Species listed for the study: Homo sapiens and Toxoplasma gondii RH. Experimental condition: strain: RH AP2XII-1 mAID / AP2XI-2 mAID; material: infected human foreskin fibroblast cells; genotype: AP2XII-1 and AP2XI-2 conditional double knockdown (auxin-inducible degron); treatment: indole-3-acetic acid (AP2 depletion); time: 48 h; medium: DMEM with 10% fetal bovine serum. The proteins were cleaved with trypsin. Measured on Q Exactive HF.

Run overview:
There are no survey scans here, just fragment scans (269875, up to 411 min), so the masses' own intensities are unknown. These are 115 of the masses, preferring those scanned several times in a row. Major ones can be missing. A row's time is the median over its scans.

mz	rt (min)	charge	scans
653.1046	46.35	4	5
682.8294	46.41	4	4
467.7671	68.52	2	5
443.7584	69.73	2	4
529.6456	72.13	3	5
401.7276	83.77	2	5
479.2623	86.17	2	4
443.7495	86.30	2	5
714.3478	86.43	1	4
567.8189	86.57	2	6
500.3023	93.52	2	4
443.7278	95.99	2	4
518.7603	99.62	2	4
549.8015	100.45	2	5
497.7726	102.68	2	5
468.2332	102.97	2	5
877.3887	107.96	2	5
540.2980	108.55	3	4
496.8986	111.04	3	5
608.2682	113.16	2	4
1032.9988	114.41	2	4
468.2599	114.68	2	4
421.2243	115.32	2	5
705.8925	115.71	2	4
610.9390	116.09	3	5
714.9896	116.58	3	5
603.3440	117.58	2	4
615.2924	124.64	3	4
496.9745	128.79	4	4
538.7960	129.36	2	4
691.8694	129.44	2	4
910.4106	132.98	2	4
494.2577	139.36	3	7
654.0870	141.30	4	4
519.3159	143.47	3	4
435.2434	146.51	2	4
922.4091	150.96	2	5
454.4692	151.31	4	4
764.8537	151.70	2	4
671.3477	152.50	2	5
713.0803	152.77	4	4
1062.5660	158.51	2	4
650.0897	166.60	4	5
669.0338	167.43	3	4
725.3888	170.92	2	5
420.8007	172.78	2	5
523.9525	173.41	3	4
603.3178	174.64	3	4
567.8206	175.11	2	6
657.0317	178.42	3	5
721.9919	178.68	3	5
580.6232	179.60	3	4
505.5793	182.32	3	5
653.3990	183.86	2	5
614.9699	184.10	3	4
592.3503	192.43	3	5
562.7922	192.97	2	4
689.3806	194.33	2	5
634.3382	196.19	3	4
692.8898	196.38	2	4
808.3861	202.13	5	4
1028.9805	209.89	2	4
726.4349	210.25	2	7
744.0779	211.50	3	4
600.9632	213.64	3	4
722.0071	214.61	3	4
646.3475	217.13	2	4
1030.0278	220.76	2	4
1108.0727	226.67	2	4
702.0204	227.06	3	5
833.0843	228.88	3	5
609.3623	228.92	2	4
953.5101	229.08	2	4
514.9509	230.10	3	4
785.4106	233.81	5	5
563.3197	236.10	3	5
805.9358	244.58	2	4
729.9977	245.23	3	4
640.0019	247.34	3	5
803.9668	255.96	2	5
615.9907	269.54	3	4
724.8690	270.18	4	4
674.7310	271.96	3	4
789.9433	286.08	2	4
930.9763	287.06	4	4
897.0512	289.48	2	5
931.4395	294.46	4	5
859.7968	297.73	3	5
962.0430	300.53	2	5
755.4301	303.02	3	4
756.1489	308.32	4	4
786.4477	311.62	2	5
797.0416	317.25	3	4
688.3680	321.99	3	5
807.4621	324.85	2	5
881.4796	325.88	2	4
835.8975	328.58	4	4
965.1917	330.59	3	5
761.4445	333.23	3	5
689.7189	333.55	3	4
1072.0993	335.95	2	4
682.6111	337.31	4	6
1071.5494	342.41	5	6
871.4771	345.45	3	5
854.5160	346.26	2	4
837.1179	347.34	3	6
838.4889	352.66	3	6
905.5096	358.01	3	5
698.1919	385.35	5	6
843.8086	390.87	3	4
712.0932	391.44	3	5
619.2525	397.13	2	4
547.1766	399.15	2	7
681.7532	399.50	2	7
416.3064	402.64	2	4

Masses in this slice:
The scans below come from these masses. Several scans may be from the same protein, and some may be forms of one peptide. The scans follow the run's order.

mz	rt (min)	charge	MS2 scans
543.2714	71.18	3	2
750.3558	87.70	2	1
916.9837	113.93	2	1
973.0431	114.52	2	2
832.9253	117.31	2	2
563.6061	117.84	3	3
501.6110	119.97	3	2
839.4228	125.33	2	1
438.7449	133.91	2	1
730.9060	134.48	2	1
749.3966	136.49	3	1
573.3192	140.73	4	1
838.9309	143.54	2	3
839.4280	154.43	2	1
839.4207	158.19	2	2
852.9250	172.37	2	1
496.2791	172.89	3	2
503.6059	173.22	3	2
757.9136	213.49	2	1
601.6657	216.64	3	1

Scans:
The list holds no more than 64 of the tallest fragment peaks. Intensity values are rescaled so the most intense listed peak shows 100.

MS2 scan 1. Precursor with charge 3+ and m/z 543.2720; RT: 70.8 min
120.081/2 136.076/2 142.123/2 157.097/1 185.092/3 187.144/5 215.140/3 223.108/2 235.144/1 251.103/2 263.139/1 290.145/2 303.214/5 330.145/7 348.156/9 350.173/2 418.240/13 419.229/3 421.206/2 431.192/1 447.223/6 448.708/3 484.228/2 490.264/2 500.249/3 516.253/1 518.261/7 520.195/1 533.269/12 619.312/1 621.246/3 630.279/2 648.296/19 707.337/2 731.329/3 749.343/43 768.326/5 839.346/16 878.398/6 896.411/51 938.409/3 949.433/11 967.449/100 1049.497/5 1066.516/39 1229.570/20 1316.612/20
Ions assigned: 303.21 = y2 | 418.24 = y3 | 533.27 = y4 | 648.30 = y5 | 749.34 = y6 | 896.41 = y7 | 448.71 = y7++ | 967.45 = y8 | 484.23 = y8++ | 1066.52 = y9 | 1229.57 = y10 | 1316.61 = y11 | 707.34 = y12++ | 215.14 = b2 | 630.28 = y5-H2O | 731.33 = y6-H2O | 878.40 = y7-H2O | 949.43 = y8-H2O | 1049.50 = y9-NH3 | 187.14 = a2 | 157.10 = internal PS-CO | 185.09 = internal PS | 223.11 = internal SY-CO | 235.14 = internal YV-CO | 251.10 = internal SY | 263.14 = internal YV | 330.15 = internal PSY-H2O | 348.16 = internal PSY | 350.17 = internal SYV | 419.23 = internal VAFT | 421.21 = internal SYVA | 447.22 = internal PSYV | 518.26 = internal PSYVA | 120.08 = F immonium | 136.08 = Y immonium
Shortlist:
* ITPSYVAFTDDDRK - 0.99

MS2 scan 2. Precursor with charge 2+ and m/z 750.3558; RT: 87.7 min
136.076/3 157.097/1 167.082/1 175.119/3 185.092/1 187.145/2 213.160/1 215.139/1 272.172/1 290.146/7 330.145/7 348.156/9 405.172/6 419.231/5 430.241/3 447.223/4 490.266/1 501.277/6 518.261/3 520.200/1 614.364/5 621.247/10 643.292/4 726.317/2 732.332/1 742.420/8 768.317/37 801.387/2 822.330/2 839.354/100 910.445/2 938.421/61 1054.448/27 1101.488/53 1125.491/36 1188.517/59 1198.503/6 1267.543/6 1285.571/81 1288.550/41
Against scan 1, the neutral mass is about 128.10 Da lighter. The peaks in common include scan 1's b2. Shifted by that mass: that scan's y2 to 175.12 (y1 here), y3 to 290.15 (y2 here), y4 to 405.17 (y3 here), y5 to 520.20 (y4 here), y6 to 621.25 (y5 here).
Ions assigned: 175.12 = y1 | 290.15 = y2 | 405.17 = y3 | 520.20 = y4 | 621.25 = y5 | 768.32 = y6 | 839.35 = y7 | 938.42 = y8 | 1101.49 = y9 | 1188.52 = y10 | 1285.57 = y11 | 643.29 = y11++ | 215.14 = b2 | 822.33 = y7-NH3 | 187.15 = a2 | 157.10 = internal PS-CO | 167.08 = internal PS-H2O | 185.09 = internal PS | 330.15 = internal PSY-H2O | 348.16 = internal PSY | 419.23 = internal VAFT | 447.22 = internal PSYV | 518.26 = internal PSYVA | 136.08 = Y immonium
Shortlist:
* ITPSYVAFTDDDR - 0.99

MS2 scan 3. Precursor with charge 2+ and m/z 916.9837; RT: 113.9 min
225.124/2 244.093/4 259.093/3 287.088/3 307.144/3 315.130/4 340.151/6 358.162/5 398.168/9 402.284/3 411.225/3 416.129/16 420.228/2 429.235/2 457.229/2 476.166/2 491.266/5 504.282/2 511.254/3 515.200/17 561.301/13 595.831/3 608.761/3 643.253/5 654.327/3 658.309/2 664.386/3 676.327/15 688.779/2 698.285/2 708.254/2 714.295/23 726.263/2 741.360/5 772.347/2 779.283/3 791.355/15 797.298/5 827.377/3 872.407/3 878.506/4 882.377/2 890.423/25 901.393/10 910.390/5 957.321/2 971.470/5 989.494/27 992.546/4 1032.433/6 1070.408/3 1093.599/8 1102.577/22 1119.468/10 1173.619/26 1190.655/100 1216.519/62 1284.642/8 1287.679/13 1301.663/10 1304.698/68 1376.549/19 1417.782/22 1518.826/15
Ions assigned: 402.28 = y3 | 878.51 = y7 | 992.55 = y8 | 1093.60 = y9 | 1190.66 = y10 | 595.83 = y10++ | 1304.70 = y11 | 1417.78 = y12 | 1518.83 = y13 | 244.09 = b2 | 315.13 = b3 | 1173.62 = y10-NH3 | 1287.68 = y11-NH3 | 398.17 = b4-H2O | 511.25 = b5-H2O
Shortlist:
* NEATINPTNTLFDVKR - 0.99
Likely interfering peptide: ELDVC[Carbamidomethyl]PSMC[Carbamidomethyl]SYALC[Carbamidomethyl]K (2+, m/z 916.89): 307.14 = y2 | 358.16 = b3 | 420.23 = y3 | 457.23 = b4 | 491.27 = y4 | 654.33 = y5 | 741.36 = y6 | 901.39 = y7 | 1032.43 = y8 | 1119.47 = y9 | 1216.52 = y10 | 1376.55 = y11

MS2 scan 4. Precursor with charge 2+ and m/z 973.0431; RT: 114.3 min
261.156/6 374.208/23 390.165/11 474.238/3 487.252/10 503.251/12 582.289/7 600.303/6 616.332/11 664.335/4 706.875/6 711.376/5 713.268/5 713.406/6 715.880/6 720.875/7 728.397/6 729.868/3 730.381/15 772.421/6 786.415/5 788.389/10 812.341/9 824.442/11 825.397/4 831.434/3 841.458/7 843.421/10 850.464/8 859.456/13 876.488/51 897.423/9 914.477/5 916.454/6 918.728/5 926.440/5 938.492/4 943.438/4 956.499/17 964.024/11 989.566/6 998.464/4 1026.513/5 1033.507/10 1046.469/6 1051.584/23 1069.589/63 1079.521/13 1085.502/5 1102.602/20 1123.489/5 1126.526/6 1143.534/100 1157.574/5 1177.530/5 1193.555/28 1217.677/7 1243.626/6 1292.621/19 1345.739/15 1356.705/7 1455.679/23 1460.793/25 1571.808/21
Ions assigned: 261.16 = y2 | 876.49 = y7 | 989.57 = y8 | 1217.68 = y10 | 1460.79 = y12 | 600.30 = b5 | 728.40 = b6 | 843.42 = b7 | 956.50 = b8 | 1069.59 = b9 | 729.87 = b12++ | 1571.81 = b13 | 786.42 = b13++ | 859.46 = y7-NH3 | 850.46 = y14-NH3++ | 582.29 = b5-H2O | 711.38 = b6-NH3 | 825.40 = b7-H2O | 938.49 = b8-H2O | 1051.58 = b9-H2O | 720.88 = b12-H2O++ | 964.02 = parent-H2O++ | 374.21 = internal LPY | 390.17 = internal PYE | 487.25 = internal KDKD | 503.25 = internal LPYE | 616.33 = internal PYEII | 730.38 = internal PYEIIN
Shortlist:
* EVQKDKDLLPYEIINK - 0.99
Likely interfering peptide: SLGYAYVNYQGIQDAER (2+, m/z 973.97): 788.39 = y7 | 916.45 = y8 | 1193.56 = y10 | 1292.62 = y11 | 1455.68 = y12

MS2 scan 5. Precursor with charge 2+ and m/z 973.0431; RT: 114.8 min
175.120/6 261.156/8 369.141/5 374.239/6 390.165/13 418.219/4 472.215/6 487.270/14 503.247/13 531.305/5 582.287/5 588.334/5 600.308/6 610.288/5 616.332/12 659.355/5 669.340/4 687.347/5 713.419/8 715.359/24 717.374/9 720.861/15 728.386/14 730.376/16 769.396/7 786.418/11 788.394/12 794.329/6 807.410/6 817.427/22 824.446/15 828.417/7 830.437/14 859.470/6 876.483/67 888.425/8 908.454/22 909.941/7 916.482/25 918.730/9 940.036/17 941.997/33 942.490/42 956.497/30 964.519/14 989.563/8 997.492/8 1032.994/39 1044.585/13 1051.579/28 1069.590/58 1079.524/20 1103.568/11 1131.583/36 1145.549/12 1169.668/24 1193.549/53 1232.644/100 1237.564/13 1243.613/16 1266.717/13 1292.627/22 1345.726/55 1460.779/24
Same precursor as scan 4. The peaks in common include scan 4's b6, b8, b9, b13++, y2, y7, y8 and y12.
Ions assigned: 261.16 = y2 | 374.24 = y3 | 876.48 = y7 | 989.56 = y8 | 1460.78 = y12 | 600.31 = b5 | 728.39 = b6 | 956.50 = b8 | 1069.59 = b9 | 786.42 = b13++ | 859.47 = y7-NH3 | 582.29 = b5-H2O | 1051.58 = b9-H2O | 720.86 = b12-H2O++ | 964.52 = parent-NH3++ | 390.17 = internal PYE | 503.25 = internal LPYE | 616.33 = internal PYEII | 730.38 = internal PYEIIN
Shortlist:
* EVQKDKDLLPYEIINK - 0.90

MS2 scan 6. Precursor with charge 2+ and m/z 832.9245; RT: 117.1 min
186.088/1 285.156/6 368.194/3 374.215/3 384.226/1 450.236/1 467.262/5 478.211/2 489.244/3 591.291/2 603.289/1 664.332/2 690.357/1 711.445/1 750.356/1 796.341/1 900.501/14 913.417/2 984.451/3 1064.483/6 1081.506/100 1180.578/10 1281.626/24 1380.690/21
Ions assigned: 374.22 = y3 | 489.24 = y4 | 603.29 = y5 | 750.36 = y6 | 913.42 = y7 | 984.45 = y8 | 1081.51 = y9 | 1180.58 = y10 | 1281.63 = y11 | 1380.69 = y12 | 186.09 = b2 | 285.16 = b3 | 384.23 = b4 | 1064.48 = y9-NH3 | 467.26 = b5-H2O
Shortlist:
* NAVVTVPAYFNDAQR - 0.99

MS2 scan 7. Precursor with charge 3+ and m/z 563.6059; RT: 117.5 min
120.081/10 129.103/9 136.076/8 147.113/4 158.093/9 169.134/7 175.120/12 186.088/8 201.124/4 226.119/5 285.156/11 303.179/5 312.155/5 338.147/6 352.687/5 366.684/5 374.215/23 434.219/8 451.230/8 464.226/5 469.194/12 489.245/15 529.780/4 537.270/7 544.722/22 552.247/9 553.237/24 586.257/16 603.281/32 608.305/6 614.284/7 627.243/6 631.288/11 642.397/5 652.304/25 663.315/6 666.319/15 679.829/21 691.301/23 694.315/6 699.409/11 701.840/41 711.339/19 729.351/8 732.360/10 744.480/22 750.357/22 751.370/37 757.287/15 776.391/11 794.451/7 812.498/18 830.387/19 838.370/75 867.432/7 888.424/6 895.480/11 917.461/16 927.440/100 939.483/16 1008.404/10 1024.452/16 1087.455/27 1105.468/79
Ions assigned: none
Shortlist: no reliable match

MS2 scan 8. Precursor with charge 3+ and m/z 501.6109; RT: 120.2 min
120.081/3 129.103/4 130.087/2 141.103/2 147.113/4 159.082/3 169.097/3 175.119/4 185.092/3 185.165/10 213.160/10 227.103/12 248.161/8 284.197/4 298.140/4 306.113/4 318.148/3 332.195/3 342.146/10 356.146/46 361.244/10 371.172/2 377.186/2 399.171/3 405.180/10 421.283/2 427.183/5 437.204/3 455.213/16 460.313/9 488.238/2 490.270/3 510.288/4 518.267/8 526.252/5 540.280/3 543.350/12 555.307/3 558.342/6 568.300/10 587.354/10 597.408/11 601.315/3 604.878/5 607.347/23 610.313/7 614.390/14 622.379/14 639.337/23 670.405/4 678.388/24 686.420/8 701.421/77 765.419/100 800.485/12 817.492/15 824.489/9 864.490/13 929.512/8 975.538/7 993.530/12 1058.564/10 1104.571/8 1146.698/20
Ions assigned: 147.11 = y1 | 248.16 = y2 | 361.24 = y3 | 460.31 = y4 | 607.35 = y5 | 678.39 = y6 | 765.42 = y7 | 864.49 = y8 | 993.53 = y9 | 610.31 = y11++ | 213.16 = b2 | 284.20 = b3 | 510.29 = b5 | 639.34 = b6 | 129.10 = y1-H2O | 130.09 = y1-NH3 | 543.35 = y5-CH4SO | 614.39 = y6-CH4SO | 701.42 = y7-CH4SO | 800.49 = y8-CH4SO | 1104.57 = y10-H2O | 601.32 = y11-H2O++ | 185.17 = a2 | 298.14 = internal APE | 306.11 = internal SAM[Oxidation] | 318.15 = internal AM[Oxidation]V | 356.15 = internal PEE | 405.18 = internal VSAM[Oxidation] | 427.18 = internal APEE | 455.21 = internal PEEV
Shortlist:
* VLAPEEVSAM[Oxidation]VLTK - 0.99

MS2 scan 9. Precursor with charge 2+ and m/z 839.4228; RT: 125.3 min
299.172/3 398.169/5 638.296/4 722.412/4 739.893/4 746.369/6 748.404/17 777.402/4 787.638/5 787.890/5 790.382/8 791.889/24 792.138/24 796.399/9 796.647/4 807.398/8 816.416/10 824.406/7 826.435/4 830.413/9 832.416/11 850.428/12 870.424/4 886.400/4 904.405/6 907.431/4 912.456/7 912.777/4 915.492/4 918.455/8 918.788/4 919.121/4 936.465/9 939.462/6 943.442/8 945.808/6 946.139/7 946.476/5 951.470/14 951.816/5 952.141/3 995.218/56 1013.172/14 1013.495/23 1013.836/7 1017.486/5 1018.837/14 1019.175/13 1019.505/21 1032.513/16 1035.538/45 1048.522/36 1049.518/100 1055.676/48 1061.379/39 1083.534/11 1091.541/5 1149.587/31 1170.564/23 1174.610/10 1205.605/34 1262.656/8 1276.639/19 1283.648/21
Ions assigned: 722.41 = y6 | 1035.54 = y9 | 1149.59 = y10 | 1262.66 = y11 | 1170.56 = b11 | 398.17 = b4-H2O | 830.41 = parent-H2O++
Shortlist:
* NEATINPTN[Deamidated]TLFDVK - 0.45

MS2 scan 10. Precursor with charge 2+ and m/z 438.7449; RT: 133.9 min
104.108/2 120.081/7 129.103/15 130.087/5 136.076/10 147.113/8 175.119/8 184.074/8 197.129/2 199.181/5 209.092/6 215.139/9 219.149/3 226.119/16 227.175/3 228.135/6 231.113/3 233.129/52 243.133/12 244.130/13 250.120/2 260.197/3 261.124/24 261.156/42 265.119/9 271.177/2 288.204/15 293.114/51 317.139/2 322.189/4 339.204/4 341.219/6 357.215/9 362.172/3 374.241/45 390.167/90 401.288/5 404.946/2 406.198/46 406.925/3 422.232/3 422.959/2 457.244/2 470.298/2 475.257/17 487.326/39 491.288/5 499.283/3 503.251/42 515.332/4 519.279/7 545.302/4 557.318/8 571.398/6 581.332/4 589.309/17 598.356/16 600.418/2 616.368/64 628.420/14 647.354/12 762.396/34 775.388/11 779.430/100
Ions assigned: 147.11 = y1 | 261.16 = y2 | 374.24 = y3 | 487.33 = y4 | 616.37 = y5 | 779.43 = y6 | 261.12 = b2 | 390.17 = b3 | 503.25 = b4 | 129.10 = y1-H2O | 130.09 = y1-NH3 | 244.13 = y2-NH3 | 357.22 = y3-NH3 | 470.30 = y4-NH3 | 598.36 = y5-H2O | 233.13 = a2 | 362.17 = a3 | 475.26 = a4 | 199.18 = internal II-CO | 215.14 = internal EI-CO | 227.18 = internal II | 228.14 = internal IN | 243.13 = internal EI | 265.12 = internal YE-CO | 293.11 = internal YE | 341.22 = internal IIN | 406.20 = internal YEI | 519.28 = internal YEII | 136.08 = Y immonium
Shortlist:
* PYEIINK - 0.99

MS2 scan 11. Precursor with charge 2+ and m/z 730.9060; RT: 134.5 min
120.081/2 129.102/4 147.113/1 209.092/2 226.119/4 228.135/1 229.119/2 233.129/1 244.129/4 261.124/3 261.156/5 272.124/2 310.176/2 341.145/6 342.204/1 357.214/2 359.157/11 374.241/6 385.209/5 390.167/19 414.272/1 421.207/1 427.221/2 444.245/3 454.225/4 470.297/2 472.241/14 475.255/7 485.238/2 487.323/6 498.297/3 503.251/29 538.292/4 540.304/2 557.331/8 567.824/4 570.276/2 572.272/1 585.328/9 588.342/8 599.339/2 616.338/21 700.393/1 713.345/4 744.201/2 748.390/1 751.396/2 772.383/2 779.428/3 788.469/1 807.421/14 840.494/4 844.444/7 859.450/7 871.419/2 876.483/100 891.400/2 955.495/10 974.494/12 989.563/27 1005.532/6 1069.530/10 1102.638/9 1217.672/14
Compared with scan 4, this peptide measures about 484.27 Da lighter. Shared peaks include that scan's y2, y7, y8 and y10. Moved by the same mass: that scan's b6 to 244.13 (b2 here), b7 to 359.16 (b3 here), b9 to 585.33 (b5 here).
Ions assigned: 147.11 = y1 | 261.16 = y2 | 374.24 = y3 | 487.32 = y4 | 779.43 = y6 | 876.48 = y7 | 989.56 = y8 | 1102.64 = y9 | 1217.67 = y10 | 244.13 = b2 | 359.16 = b3 | 472.24 = b4 | 585.33 = b5 | 974.49 = b8 | 129.10 = y1-H2O | 357.21 = y3-NH3 | 470.30 = y4-NH3 | 599.34 = y5-NH3 | 859.45 = y7-NH3 | 226.12 = b2-H2O | 341.15 = b3-H2O | 454.23 = b4-H2O | 444.25 = a4 | 557.33 = a5 | 228.14 = internal IN | 229.12 = internal DL | 233.13 = internal PY-CO | 261.12 = internal PY | 342.20 = internal DLL | 390.17 = internal PYE | 503.25 = internal LPYE | 616.34 = internal PYEII
Shortlist:
* DKDLLPYEIINK - 0.99

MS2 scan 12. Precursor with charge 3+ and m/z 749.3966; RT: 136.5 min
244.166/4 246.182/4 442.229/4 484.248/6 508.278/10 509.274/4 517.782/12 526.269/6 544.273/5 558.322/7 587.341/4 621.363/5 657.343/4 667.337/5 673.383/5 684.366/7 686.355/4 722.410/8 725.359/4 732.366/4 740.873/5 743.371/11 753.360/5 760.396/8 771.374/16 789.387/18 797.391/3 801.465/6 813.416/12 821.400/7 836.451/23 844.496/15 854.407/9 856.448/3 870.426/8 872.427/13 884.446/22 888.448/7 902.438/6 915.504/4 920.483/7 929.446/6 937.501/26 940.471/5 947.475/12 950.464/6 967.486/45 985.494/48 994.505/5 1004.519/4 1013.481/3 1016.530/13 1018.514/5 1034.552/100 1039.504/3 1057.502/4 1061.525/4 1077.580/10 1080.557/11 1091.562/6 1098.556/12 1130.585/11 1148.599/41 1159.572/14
Ions assigned: 246.18 = y2 | 508.28 = y4 | 621.36 = y5 | 722.41 = y6 | 836.45 = y7 | 937.50 = y8 | 1034.55 = y9 | 517.78 = y9++ | 1148.60 = y10 | 442.23 = b5 | 684.37 = b7 | 813.42 = b8 | 884.45 = b9 | 985.49 = b10 | 920.48 = y8-NH3 | 1016.53 = y9-H2O | 509.27 = y9-NH3++ | 1130.59 = y10-H2O | 667.34 = b7-NH3 | 967.49 = b10-H2O | 484.25 = b10-H2O++ | 1080.56 = b11-H2O | 856.45 = a9
Shortlist:
* IGEAAKNEATINPTNTLFDVK - 0.99

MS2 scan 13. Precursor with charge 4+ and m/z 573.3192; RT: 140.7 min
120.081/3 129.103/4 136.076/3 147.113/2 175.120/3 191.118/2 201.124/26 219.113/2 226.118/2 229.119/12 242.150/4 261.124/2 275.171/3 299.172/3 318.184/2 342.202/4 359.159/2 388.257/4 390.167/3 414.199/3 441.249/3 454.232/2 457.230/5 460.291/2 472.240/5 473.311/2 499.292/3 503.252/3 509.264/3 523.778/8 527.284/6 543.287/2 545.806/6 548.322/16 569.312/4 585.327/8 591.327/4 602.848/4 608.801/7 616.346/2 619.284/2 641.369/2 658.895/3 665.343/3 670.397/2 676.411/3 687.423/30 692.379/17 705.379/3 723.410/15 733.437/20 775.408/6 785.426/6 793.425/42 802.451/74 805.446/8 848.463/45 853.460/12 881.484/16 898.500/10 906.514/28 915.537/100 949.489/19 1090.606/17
Compared with scan 11, the neutral mass is about 829.45 Da heavier. Shared peaks include that scan's b3, b4 and b5. Shifted by that mass: that scan's y2 to 1090.61 (y9 here).
Ions assigned: 175.12 = y1 | 548.32 = y4 | 676.41 = y5 | 733.44 = y6 | 848.46 = y7 | 1090.61 = y9 | 545.81 = y9++ | 658.90 = y11++ | 723.41 = y12++ | 853.46 = y14++ | 569.31 = y14+++ | 359.16 = b3 | 472.24 = b4 | 585.33 = b5 | 226.12 = b2-H2O | 454.23 = b4-H2O | 665.34 = b6-NH3 | 342.20 = internal DLL | 390.17 = internal PYE | 503.25 = internal LPYE | 136.08 = Y immonium
Shortlist:
* DKDLLPYEIINKDGKPYIR - 0.99

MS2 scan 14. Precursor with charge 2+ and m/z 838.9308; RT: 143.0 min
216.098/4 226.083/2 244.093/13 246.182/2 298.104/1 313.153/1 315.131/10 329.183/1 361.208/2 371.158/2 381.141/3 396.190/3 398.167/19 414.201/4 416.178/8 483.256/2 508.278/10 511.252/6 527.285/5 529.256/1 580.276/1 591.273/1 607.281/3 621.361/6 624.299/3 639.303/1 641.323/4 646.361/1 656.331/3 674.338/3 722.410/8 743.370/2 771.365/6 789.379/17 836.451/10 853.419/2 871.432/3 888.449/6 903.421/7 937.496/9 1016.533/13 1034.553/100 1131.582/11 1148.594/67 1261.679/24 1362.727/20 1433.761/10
Relative to scan 3, the neutral mass is about 156.11 Da lighter. Recurring here: scan 3's b2 and b3. Moved by the same mass: that scan's y3 to 246.18 (y2 here), y7 to 722.41 (y6 here), y8 to 836.45 (y7 here), y9 to 937.50 (y8 here), y10 to 1034.55 (y9 here).
Ions assigned: 246.18 = y2 | 361.21 = y3 | 508.28 = y4 | 621.36 = y5 | 722.41 = y6 | 836.45 = y7 | 937.50 = y8 | 1034.55 = y9 | 1148.59 = y10 | 1261.68 = y11 | 1362.73 = y12 | 1433.76 = y13 | 244.09 = b2 | 315.13 = b3 | 416.18 = b4 | 1016.53 = y9-H2O | 226.08 = b2-H2O | 298.10 = b3-NH3 | 398.17 = b4-H2O | 511.25 = b5-H2O | 216.10 = a2 | 313.15 = internal NPT | 329.18 = internal TIN | 414.20 = internal PTNT | 527.29 = internal PTNTL
Shortlist:
* NEATINPTNTLFDVK - 0.99

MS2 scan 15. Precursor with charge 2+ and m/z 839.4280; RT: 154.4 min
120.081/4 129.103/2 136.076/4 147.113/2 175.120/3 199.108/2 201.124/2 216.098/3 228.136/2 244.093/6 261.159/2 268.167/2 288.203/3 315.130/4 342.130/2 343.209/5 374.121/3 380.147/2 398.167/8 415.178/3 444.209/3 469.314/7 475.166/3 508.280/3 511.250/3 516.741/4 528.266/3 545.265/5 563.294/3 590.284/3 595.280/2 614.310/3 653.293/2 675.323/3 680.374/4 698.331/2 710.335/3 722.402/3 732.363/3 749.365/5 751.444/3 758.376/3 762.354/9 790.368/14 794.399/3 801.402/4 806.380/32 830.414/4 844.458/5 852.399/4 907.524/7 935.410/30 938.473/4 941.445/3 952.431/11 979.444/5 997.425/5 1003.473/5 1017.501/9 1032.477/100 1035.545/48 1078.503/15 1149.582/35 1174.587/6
Relative to scan 14, this peptide measures about 0.99 Da heavier. Recurring here: that scan's b2, b3, y4 and y6. Shifted by that mass: scan 14's y8 to 938.47, y9 to 1035.55, y10 to 1149.58.
Ions assigned: 147.11 = y1 | 508.28 = y4 | 722.40 = y6 | 938.47 = y8 | 1035.55 = y9 | 1149.58 = y10 | 244.09 = b2 | 315.13 = b3 | 129.10 = y1-H2O | 398.17 = b4-H2O | 511.25 = b5-H2O | 216.10 = a2 | 830.41 = parent-H2O++ | 528.27 = internal PTN[Deamidated]TL | 120.08 = F immonium
Shortlist:
* NEATINPTN[Deamidated]TLFDVK - 0.95

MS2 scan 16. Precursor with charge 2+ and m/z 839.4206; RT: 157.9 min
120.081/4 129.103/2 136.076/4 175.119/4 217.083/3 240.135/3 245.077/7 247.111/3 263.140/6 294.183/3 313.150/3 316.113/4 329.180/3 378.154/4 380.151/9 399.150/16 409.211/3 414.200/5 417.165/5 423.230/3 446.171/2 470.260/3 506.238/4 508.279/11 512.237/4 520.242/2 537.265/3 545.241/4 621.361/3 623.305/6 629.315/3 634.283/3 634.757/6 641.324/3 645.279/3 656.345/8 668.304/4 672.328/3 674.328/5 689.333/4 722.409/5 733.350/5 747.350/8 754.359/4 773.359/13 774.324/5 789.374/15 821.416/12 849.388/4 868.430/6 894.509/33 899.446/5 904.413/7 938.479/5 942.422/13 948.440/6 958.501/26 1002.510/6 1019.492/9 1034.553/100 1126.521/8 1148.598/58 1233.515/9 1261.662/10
Compared with scan 14, this peptide measures about 0.98 Da heavier. Recurring here: scan 14's y4, y5, y6, y9 and y10. Shifted by that mass: scan 14's b2 to 245.08, b3 to 316.11, b4 to 417.17.
Ions assigned: 508.28 = y4 | 621.36 = y5 | 722.41 = y6 | 1034.55 = y9 | 1148.60 = y10 | 245.08 = b2 | 316.11 = b3 | 417.17 = b4 | 129.10 = y1-H2O | 399.15 = b4-H2O | 512.24 = b5-H2O | 217.08 = a2 | 313.15 = internal NPT | 329.18 = internal TIN | 414.20 = internal PTNT | 120.08 = F immonium
Shortlist:
* N[Deamidated]EATINPTNTLFDVK - 0.98

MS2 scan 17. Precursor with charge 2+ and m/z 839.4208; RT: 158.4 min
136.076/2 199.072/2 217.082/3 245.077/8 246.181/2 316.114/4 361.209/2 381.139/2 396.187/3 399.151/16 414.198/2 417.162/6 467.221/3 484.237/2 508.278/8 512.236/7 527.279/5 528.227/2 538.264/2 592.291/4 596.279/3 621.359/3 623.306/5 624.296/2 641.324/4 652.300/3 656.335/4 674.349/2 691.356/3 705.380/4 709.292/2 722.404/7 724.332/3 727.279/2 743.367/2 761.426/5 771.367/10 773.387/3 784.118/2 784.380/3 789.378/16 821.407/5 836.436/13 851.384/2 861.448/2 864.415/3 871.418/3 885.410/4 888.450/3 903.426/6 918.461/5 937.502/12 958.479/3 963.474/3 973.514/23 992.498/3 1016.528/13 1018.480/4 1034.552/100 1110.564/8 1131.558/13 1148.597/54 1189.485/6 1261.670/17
The same precursor as scan 16. Shared peaks include scan 16's b2, b3, b4, y4, y5, y6, y9 and y10.
Ions assigned: 246.18 = y2 | 361.21 = y3 | 508.28 = y4 | 621.36 = y5 | 722.40 = y6 | 937.50 = y8 | 1034.55 = y9 | 1148.60 = y10 | 1261.67 = y11 | 245.08 = b2 | 316.11 = b3 | 417.16 = b4 | 705.38 = y6-NH3 | 773.39 = y14-NH3++ | 399.15 = b4-H2O | 512.24 = b5-H2O | 217.08 = a2 | 414.20 = internal PTNT | 527.28 = internal PTNTL | 674.35 = internal PTNTLF
Shortlist:
* N[Deamidated]EATINPTNTLFDVK - 0.99

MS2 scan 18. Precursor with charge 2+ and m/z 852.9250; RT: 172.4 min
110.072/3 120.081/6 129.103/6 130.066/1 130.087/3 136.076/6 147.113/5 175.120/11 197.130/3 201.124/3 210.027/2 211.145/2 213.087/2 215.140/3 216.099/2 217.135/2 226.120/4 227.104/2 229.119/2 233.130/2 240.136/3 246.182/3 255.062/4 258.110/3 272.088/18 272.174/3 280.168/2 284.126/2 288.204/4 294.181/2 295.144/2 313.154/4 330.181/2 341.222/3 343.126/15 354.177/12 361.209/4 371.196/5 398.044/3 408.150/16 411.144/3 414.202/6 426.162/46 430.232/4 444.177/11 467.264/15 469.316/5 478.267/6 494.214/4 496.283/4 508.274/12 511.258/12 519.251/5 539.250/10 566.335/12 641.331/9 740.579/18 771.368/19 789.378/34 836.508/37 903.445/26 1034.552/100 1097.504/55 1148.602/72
Against scan 14, this peptide measures about 27.99 Da heavier. The peaks in common include that scan's y2, y3, y4, y9 and y10. Moved by the same mass: that scan's b2 to 272.09, b3 to 343.13, b4 to 444.18.
Ions assigned: 147.11 = y1 | 246.18 = y2 | 361.21 = y3 | 508.27 = y4 | 1034.55 = y9 | 1148.60 = y10 | 272.09 = b2 | 343.13 = b3 | 444.18 = b4 | 129.10 = y1-H2O | 130.09 = y1-NH3 | 255.06 = b2-NH3 | 426.16 = b4-H2O | 539.25 = b5-H2O | 197.13 = internal TI-H2O | 215.14 = internal TI | 216.10 = internal TN | 313.15 = internal NPT | 414.20 = internal PTNT | 430.23 = internal TNTL | 120.08 = F immonium
Shortlist:
* [Formyl]-NEATINPTNTLFDVK - 0.90

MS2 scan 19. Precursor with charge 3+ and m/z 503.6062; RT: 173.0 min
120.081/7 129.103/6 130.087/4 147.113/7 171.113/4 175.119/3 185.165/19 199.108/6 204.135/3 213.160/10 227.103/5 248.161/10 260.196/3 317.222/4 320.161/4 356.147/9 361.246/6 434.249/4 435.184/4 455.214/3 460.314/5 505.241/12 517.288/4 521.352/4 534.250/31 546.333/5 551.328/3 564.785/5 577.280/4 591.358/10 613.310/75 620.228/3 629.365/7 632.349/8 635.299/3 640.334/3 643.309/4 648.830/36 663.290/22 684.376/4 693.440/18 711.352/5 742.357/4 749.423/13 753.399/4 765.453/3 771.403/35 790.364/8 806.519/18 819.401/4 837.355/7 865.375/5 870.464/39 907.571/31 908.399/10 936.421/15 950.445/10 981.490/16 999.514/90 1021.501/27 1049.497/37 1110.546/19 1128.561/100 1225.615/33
Ions assigned: none
Shortlist: none found

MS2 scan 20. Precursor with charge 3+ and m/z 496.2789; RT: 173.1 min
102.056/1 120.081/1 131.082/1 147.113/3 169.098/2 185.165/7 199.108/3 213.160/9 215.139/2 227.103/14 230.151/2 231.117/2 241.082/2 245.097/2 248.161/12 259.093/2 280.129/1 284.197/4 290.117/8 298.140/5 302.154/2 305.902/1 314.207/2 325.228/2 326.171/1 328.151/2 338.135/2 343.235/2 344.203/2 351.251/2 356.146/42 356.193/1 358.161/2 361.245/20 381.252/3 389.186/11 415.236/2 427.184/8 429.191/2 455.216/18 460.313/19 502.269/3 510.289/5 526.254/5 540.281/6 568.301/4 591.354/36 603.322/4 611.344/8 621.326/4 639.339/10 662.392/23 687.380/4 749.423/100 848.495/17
Relative to scan 8, the neutral mass is about 16.00 Da lighter. Shared peaks include that scan's b2, b3, b5, b6, y1, y2, y3 and y4. Shifted by that mass: that scan's y5 to 591.35, y6 to 662.39, y7 to 749.42, y8 to 848.50.
Ions assigned: 147.11 = y1 | 248.16 = y2 | 361.25 = y3 | 460.31 = y4 | 591.35 = y5 | 662.39 = y6 | 749.42 = y7 | 848.50 = y8 | 213.16 = b2 | 284.20 = b3 | 381.25 = b4 | 510.29 = b5 | 639.34 = b6 | 230.15 = y2-H2O | 343.24 = y3-H2O | 621.33 = b6-H2O | 185.17 = a2 | 611.34 = a6 | 169.10 = internal AP | 199.11 = internal PE-CO | 215.14 = internal LT | 227.10 = internal PE | 231.12 = internal MV | 241.08 = internal EE-H2O | 259.09 = internal EE | 280.13 = internal APE-H2O | 290.12 = internal SAM | 298.14 = internal APE | 302.15 = internal AMV | 314.21 = internal VLT | 338.14 = internal PEE-H2O | 344.20 = internal MVL | 356.15 = internal PEE | 358.16 = internal EEV | 389.19 = internal VSAM | 415.24 = internal AMVL | 427.18 = internal APEE | 455.22 = internal PEEV | 102.06 = E immonium
Shortlist:
* VLAPEEVSAMVLTK - 0.99

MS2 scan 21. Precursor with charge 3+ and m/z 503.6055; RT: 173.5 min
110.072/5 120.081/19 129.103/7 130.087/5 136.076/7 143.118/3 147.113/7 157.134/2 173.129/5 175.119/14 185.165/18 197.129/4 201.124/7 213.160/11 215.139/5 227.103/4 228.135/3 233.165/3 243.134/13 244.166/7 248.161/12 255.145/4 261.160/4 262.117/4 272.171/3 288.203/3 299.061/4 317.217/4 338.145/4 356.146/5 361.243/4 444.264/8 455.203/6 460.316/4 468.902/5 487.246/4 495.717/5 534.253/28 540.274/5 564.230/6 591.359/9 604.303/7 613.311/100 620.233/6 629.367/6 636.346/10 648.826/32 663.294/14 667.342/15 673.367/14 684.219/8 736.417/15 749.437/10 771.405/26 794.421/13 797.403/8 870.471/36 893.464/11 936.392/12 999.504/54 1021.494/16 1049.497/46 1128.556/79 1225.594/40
Relative to scan 20, this peptide measures about 21.98 Da heavier. Shared peaks include that scan's b2, y1, y2, y3, y4, y5 and y7.
Ions assigned: 147.11 = y1 | 248.16 = y2 | 361.24 = y3 | 460.32 = y4 | 591.36 = y5 | 749.44 = y7 | 999.50 = y9 | 1128.56 = y10 | 1225.59 = y11 | 613.31 = y11++ | 648.83 = y12++ | 213.16 = b2 | 1049.50 = b10 | 129.10 = y1-H2O | 130.09 = y1-NH3 | 604.30 = y11-H2O++ | 185.17 = a2 | 197.13 = internal LT-H2O | 215.14 = internal LT | 227.10 = internal PE | 564.23 = internal PEE[Cation:Na]VS
Shortlist:
* VLAPEEVSAMVLTK + a sodium ion in place of a proton (+21.982 Da) (site open) - 0.90

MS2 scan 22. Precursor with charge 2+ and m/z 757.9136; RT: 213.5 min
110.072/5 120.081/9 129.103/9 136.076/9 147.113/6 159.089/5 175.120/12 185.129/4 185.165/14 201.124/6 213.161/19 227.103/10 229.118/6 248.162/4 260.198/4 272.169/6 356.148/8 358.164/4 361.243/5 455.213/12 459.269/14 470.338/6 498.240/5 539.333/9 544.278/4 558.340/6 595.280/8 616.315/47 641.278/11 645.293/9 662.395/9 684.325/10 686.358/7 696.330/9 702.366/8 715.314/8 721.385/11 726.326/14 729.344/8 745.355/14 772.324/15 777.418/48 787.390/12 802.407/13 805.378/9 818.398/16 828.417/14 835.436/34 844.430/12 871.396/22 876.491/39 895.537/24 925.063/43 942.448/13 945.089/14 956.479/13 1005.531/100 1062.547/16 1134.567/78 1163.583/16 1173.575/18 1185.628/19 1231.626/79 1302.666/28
Compared with scan 20, the neutral mass is about 28.00 Da heavier. Shared peaks include scan 20's b2, y1, y2, y3 and y6. Shifted by that mass: that scan's y7 to 777.42, y8 to 876.49.
Ions assigned: 147.11 = y1 | 248.16 = y2 | 361.24 = y3 | 662.40 = y6 | 777.42 = y7 | 876.49 = y8 | 1005.53 = y9 | 1134.57 = y10 | 1231.63 = y11 | 616.32 = y11++ | 1302.67 = y12 | 213.16 = b2 | 129.10 = y1-H2O | 185.17 = a2 | 185.13 = internal LA | 201.12 = internal EV-CO | 227.10 = internal PE | 229.12 = internal EV | 356.15 = internal PEE | 358.16 = internal EEV | 455.21 = internal PEEV | 641.28 = internal PEEVS[Formyl]A
Shortlist:
* VLAPEEVS[Formyl]AMVLTK - 0.90

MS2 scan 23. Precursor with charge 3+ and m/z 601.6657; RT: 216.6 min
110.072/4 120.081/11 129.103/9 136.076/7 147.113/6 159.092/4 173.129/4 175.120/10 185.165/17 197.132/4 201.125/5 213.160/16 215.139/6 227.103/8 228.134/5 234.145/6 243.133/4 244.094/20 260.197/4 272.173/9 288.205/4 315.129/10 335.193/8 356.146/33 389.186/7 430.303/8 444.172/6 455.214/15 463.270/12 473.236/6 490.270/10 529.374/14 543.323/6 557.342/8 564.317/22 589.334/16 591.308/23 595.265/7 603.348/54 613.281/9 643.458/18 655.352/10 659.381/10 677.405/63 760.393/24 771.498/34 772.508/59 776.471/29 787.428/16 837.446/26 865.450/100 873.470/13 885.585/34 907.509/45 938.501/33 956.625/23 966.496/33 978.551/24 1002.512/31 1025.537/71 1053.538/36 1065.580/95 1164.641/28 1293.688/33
Compared with scan 20, the neutral mass is about 316.16 Da heavier. Recurring here: scan 20's b2 and y1. Shifted by that mass: scan 20's y2 to 564.32 (y4 here), y3 to 677.41 (y5 here), y4 to 776.47 (y6 here), y5 to 907.51 (y7 here), y6 to 978.55 (y8 here).
Ions assigned: 147.11 = y1 | 463.27 = y3 | 564.32 = y4 | 677.41 = y5 | 776.47 = y6 | 907.51 = y7 | 978.55 = y8 | 1065.58 = y9 | 1164.64 = y10 | 1293.69 = y11 | 760.39 = y13++ | 213.16 = b2 | 129.10 = y1-H2O | 659.38 = y5-H2O | 185.17 = a2 | 356.15 = internal PEE | 389.19 = internal VSAM | 455.21 = internal PEEV | 613.28 = internal PEEVSA
Shortlist:
* VLAPEEVSAMVLTK[Carbamidomethyl]MK - 0.65
* VLAPEEVSAMVLTKM[Carbamidomethyl]K - 0.10
These differ only in where the modification sits.

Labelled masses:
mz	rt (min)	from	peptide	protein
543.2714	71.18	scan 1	ITPSYVAFTDDDRK	Chaperonin protein BiP (A0A0F7V8D8)
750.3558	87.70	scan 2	ITPSYVAFTDDDR	Chaperonin protein BiP (A0A0F7V8D8)
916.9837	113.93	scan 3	NEATINPTNTLFDVKR	Chaperonin protein BiP (A0A0F7V8D8)
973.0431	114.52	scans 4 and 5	EVQKDKDLLPYEIINK	Chaperonin protein BiP (A0A0F7V8D8)
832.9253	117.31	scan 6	NAVVTVPAYFNDAQR	Chaperonin protein BiP (A0A0F7V8D8)
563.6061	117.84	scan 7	no label	-
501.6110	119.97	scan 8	VLAPEEVSAM[Oxidation]VLTK	Chaperonin protein BiP (A0A0F7V8D8)
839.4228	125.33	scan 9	NEATINPTN[Deamidated]TLFDVK (only a guess)	Chaperonin protein BiP (A0A0F7V8D8), if the peptide is right
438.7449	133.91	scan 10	PYEIINK	Chaperonin protein BiP (A0A0F7V8D8)
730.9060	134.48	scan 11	DKDLLPYEIINK	Chaperonin protein BiP (A0A0F7V8D8)
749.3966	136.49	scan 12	IGEAAKNEATINPTNTLFDVK	Chaperonin protein BiP (A0A0F7V8D8)
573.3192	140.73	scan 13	DKDLLPYEIINKDGKPYIR	Chaperonin protein BiP (A0A0F7V8D8)
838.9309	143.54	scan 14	NEATINPTNTLFDVK	Chaperonin protein BiP (A0A0F7V8D8)
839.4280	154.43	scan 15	NEATINPTN[Deamidated]TLFDVK	Chaperonin protein BiP (A0A0F7V8D8)
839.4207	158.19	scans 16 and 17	N[Deamidated]EATINPTNTLFDVK	Chaperonin protein BiP (A0A0F7V8D8)
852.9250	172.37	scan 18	[Formyl]-NEATINPTNTLFDVK	Chaperonin protein BiP (A0A0F7V8D8)
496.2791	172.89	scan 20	VLAPEEVSAMVLTK	Chaperonin protein BiP (A0A0F7V8D8)
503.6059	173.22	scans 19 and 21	VLAPEEVSAMVLTK with a sodium ion in place of a proton (+21.982 Da) (unlocalised)	Chaperonin protein BiP (A0A0F7V8D8)
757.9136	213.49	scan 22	VLAPEEVS[Formyl]AMVLTK	Chaperonin protein BiP (A0A0F7V8D8)
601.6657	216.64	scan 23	VLAPEEVSAMVLTK[Carbamidomethyl]MK (uncertain)	Chaperonin protein BiP (A0A0F7V8D8), if the peptide is right

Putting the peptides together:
- Scans 1, 2, 3, 4, 5, 6, 8, 10, 11, 12, 13, 14, 15, 16, 17, 18, 20, 21 and 22: 11 peptides of Chaperonin protein BiP (BN1205_095730, A0A0F7V8D8, Toxoplasma gondii). These scans cover residues 72-107, 117-139, 148-161 and 176-190 of its 668 residues. Scans 9 and 23 may belong here too.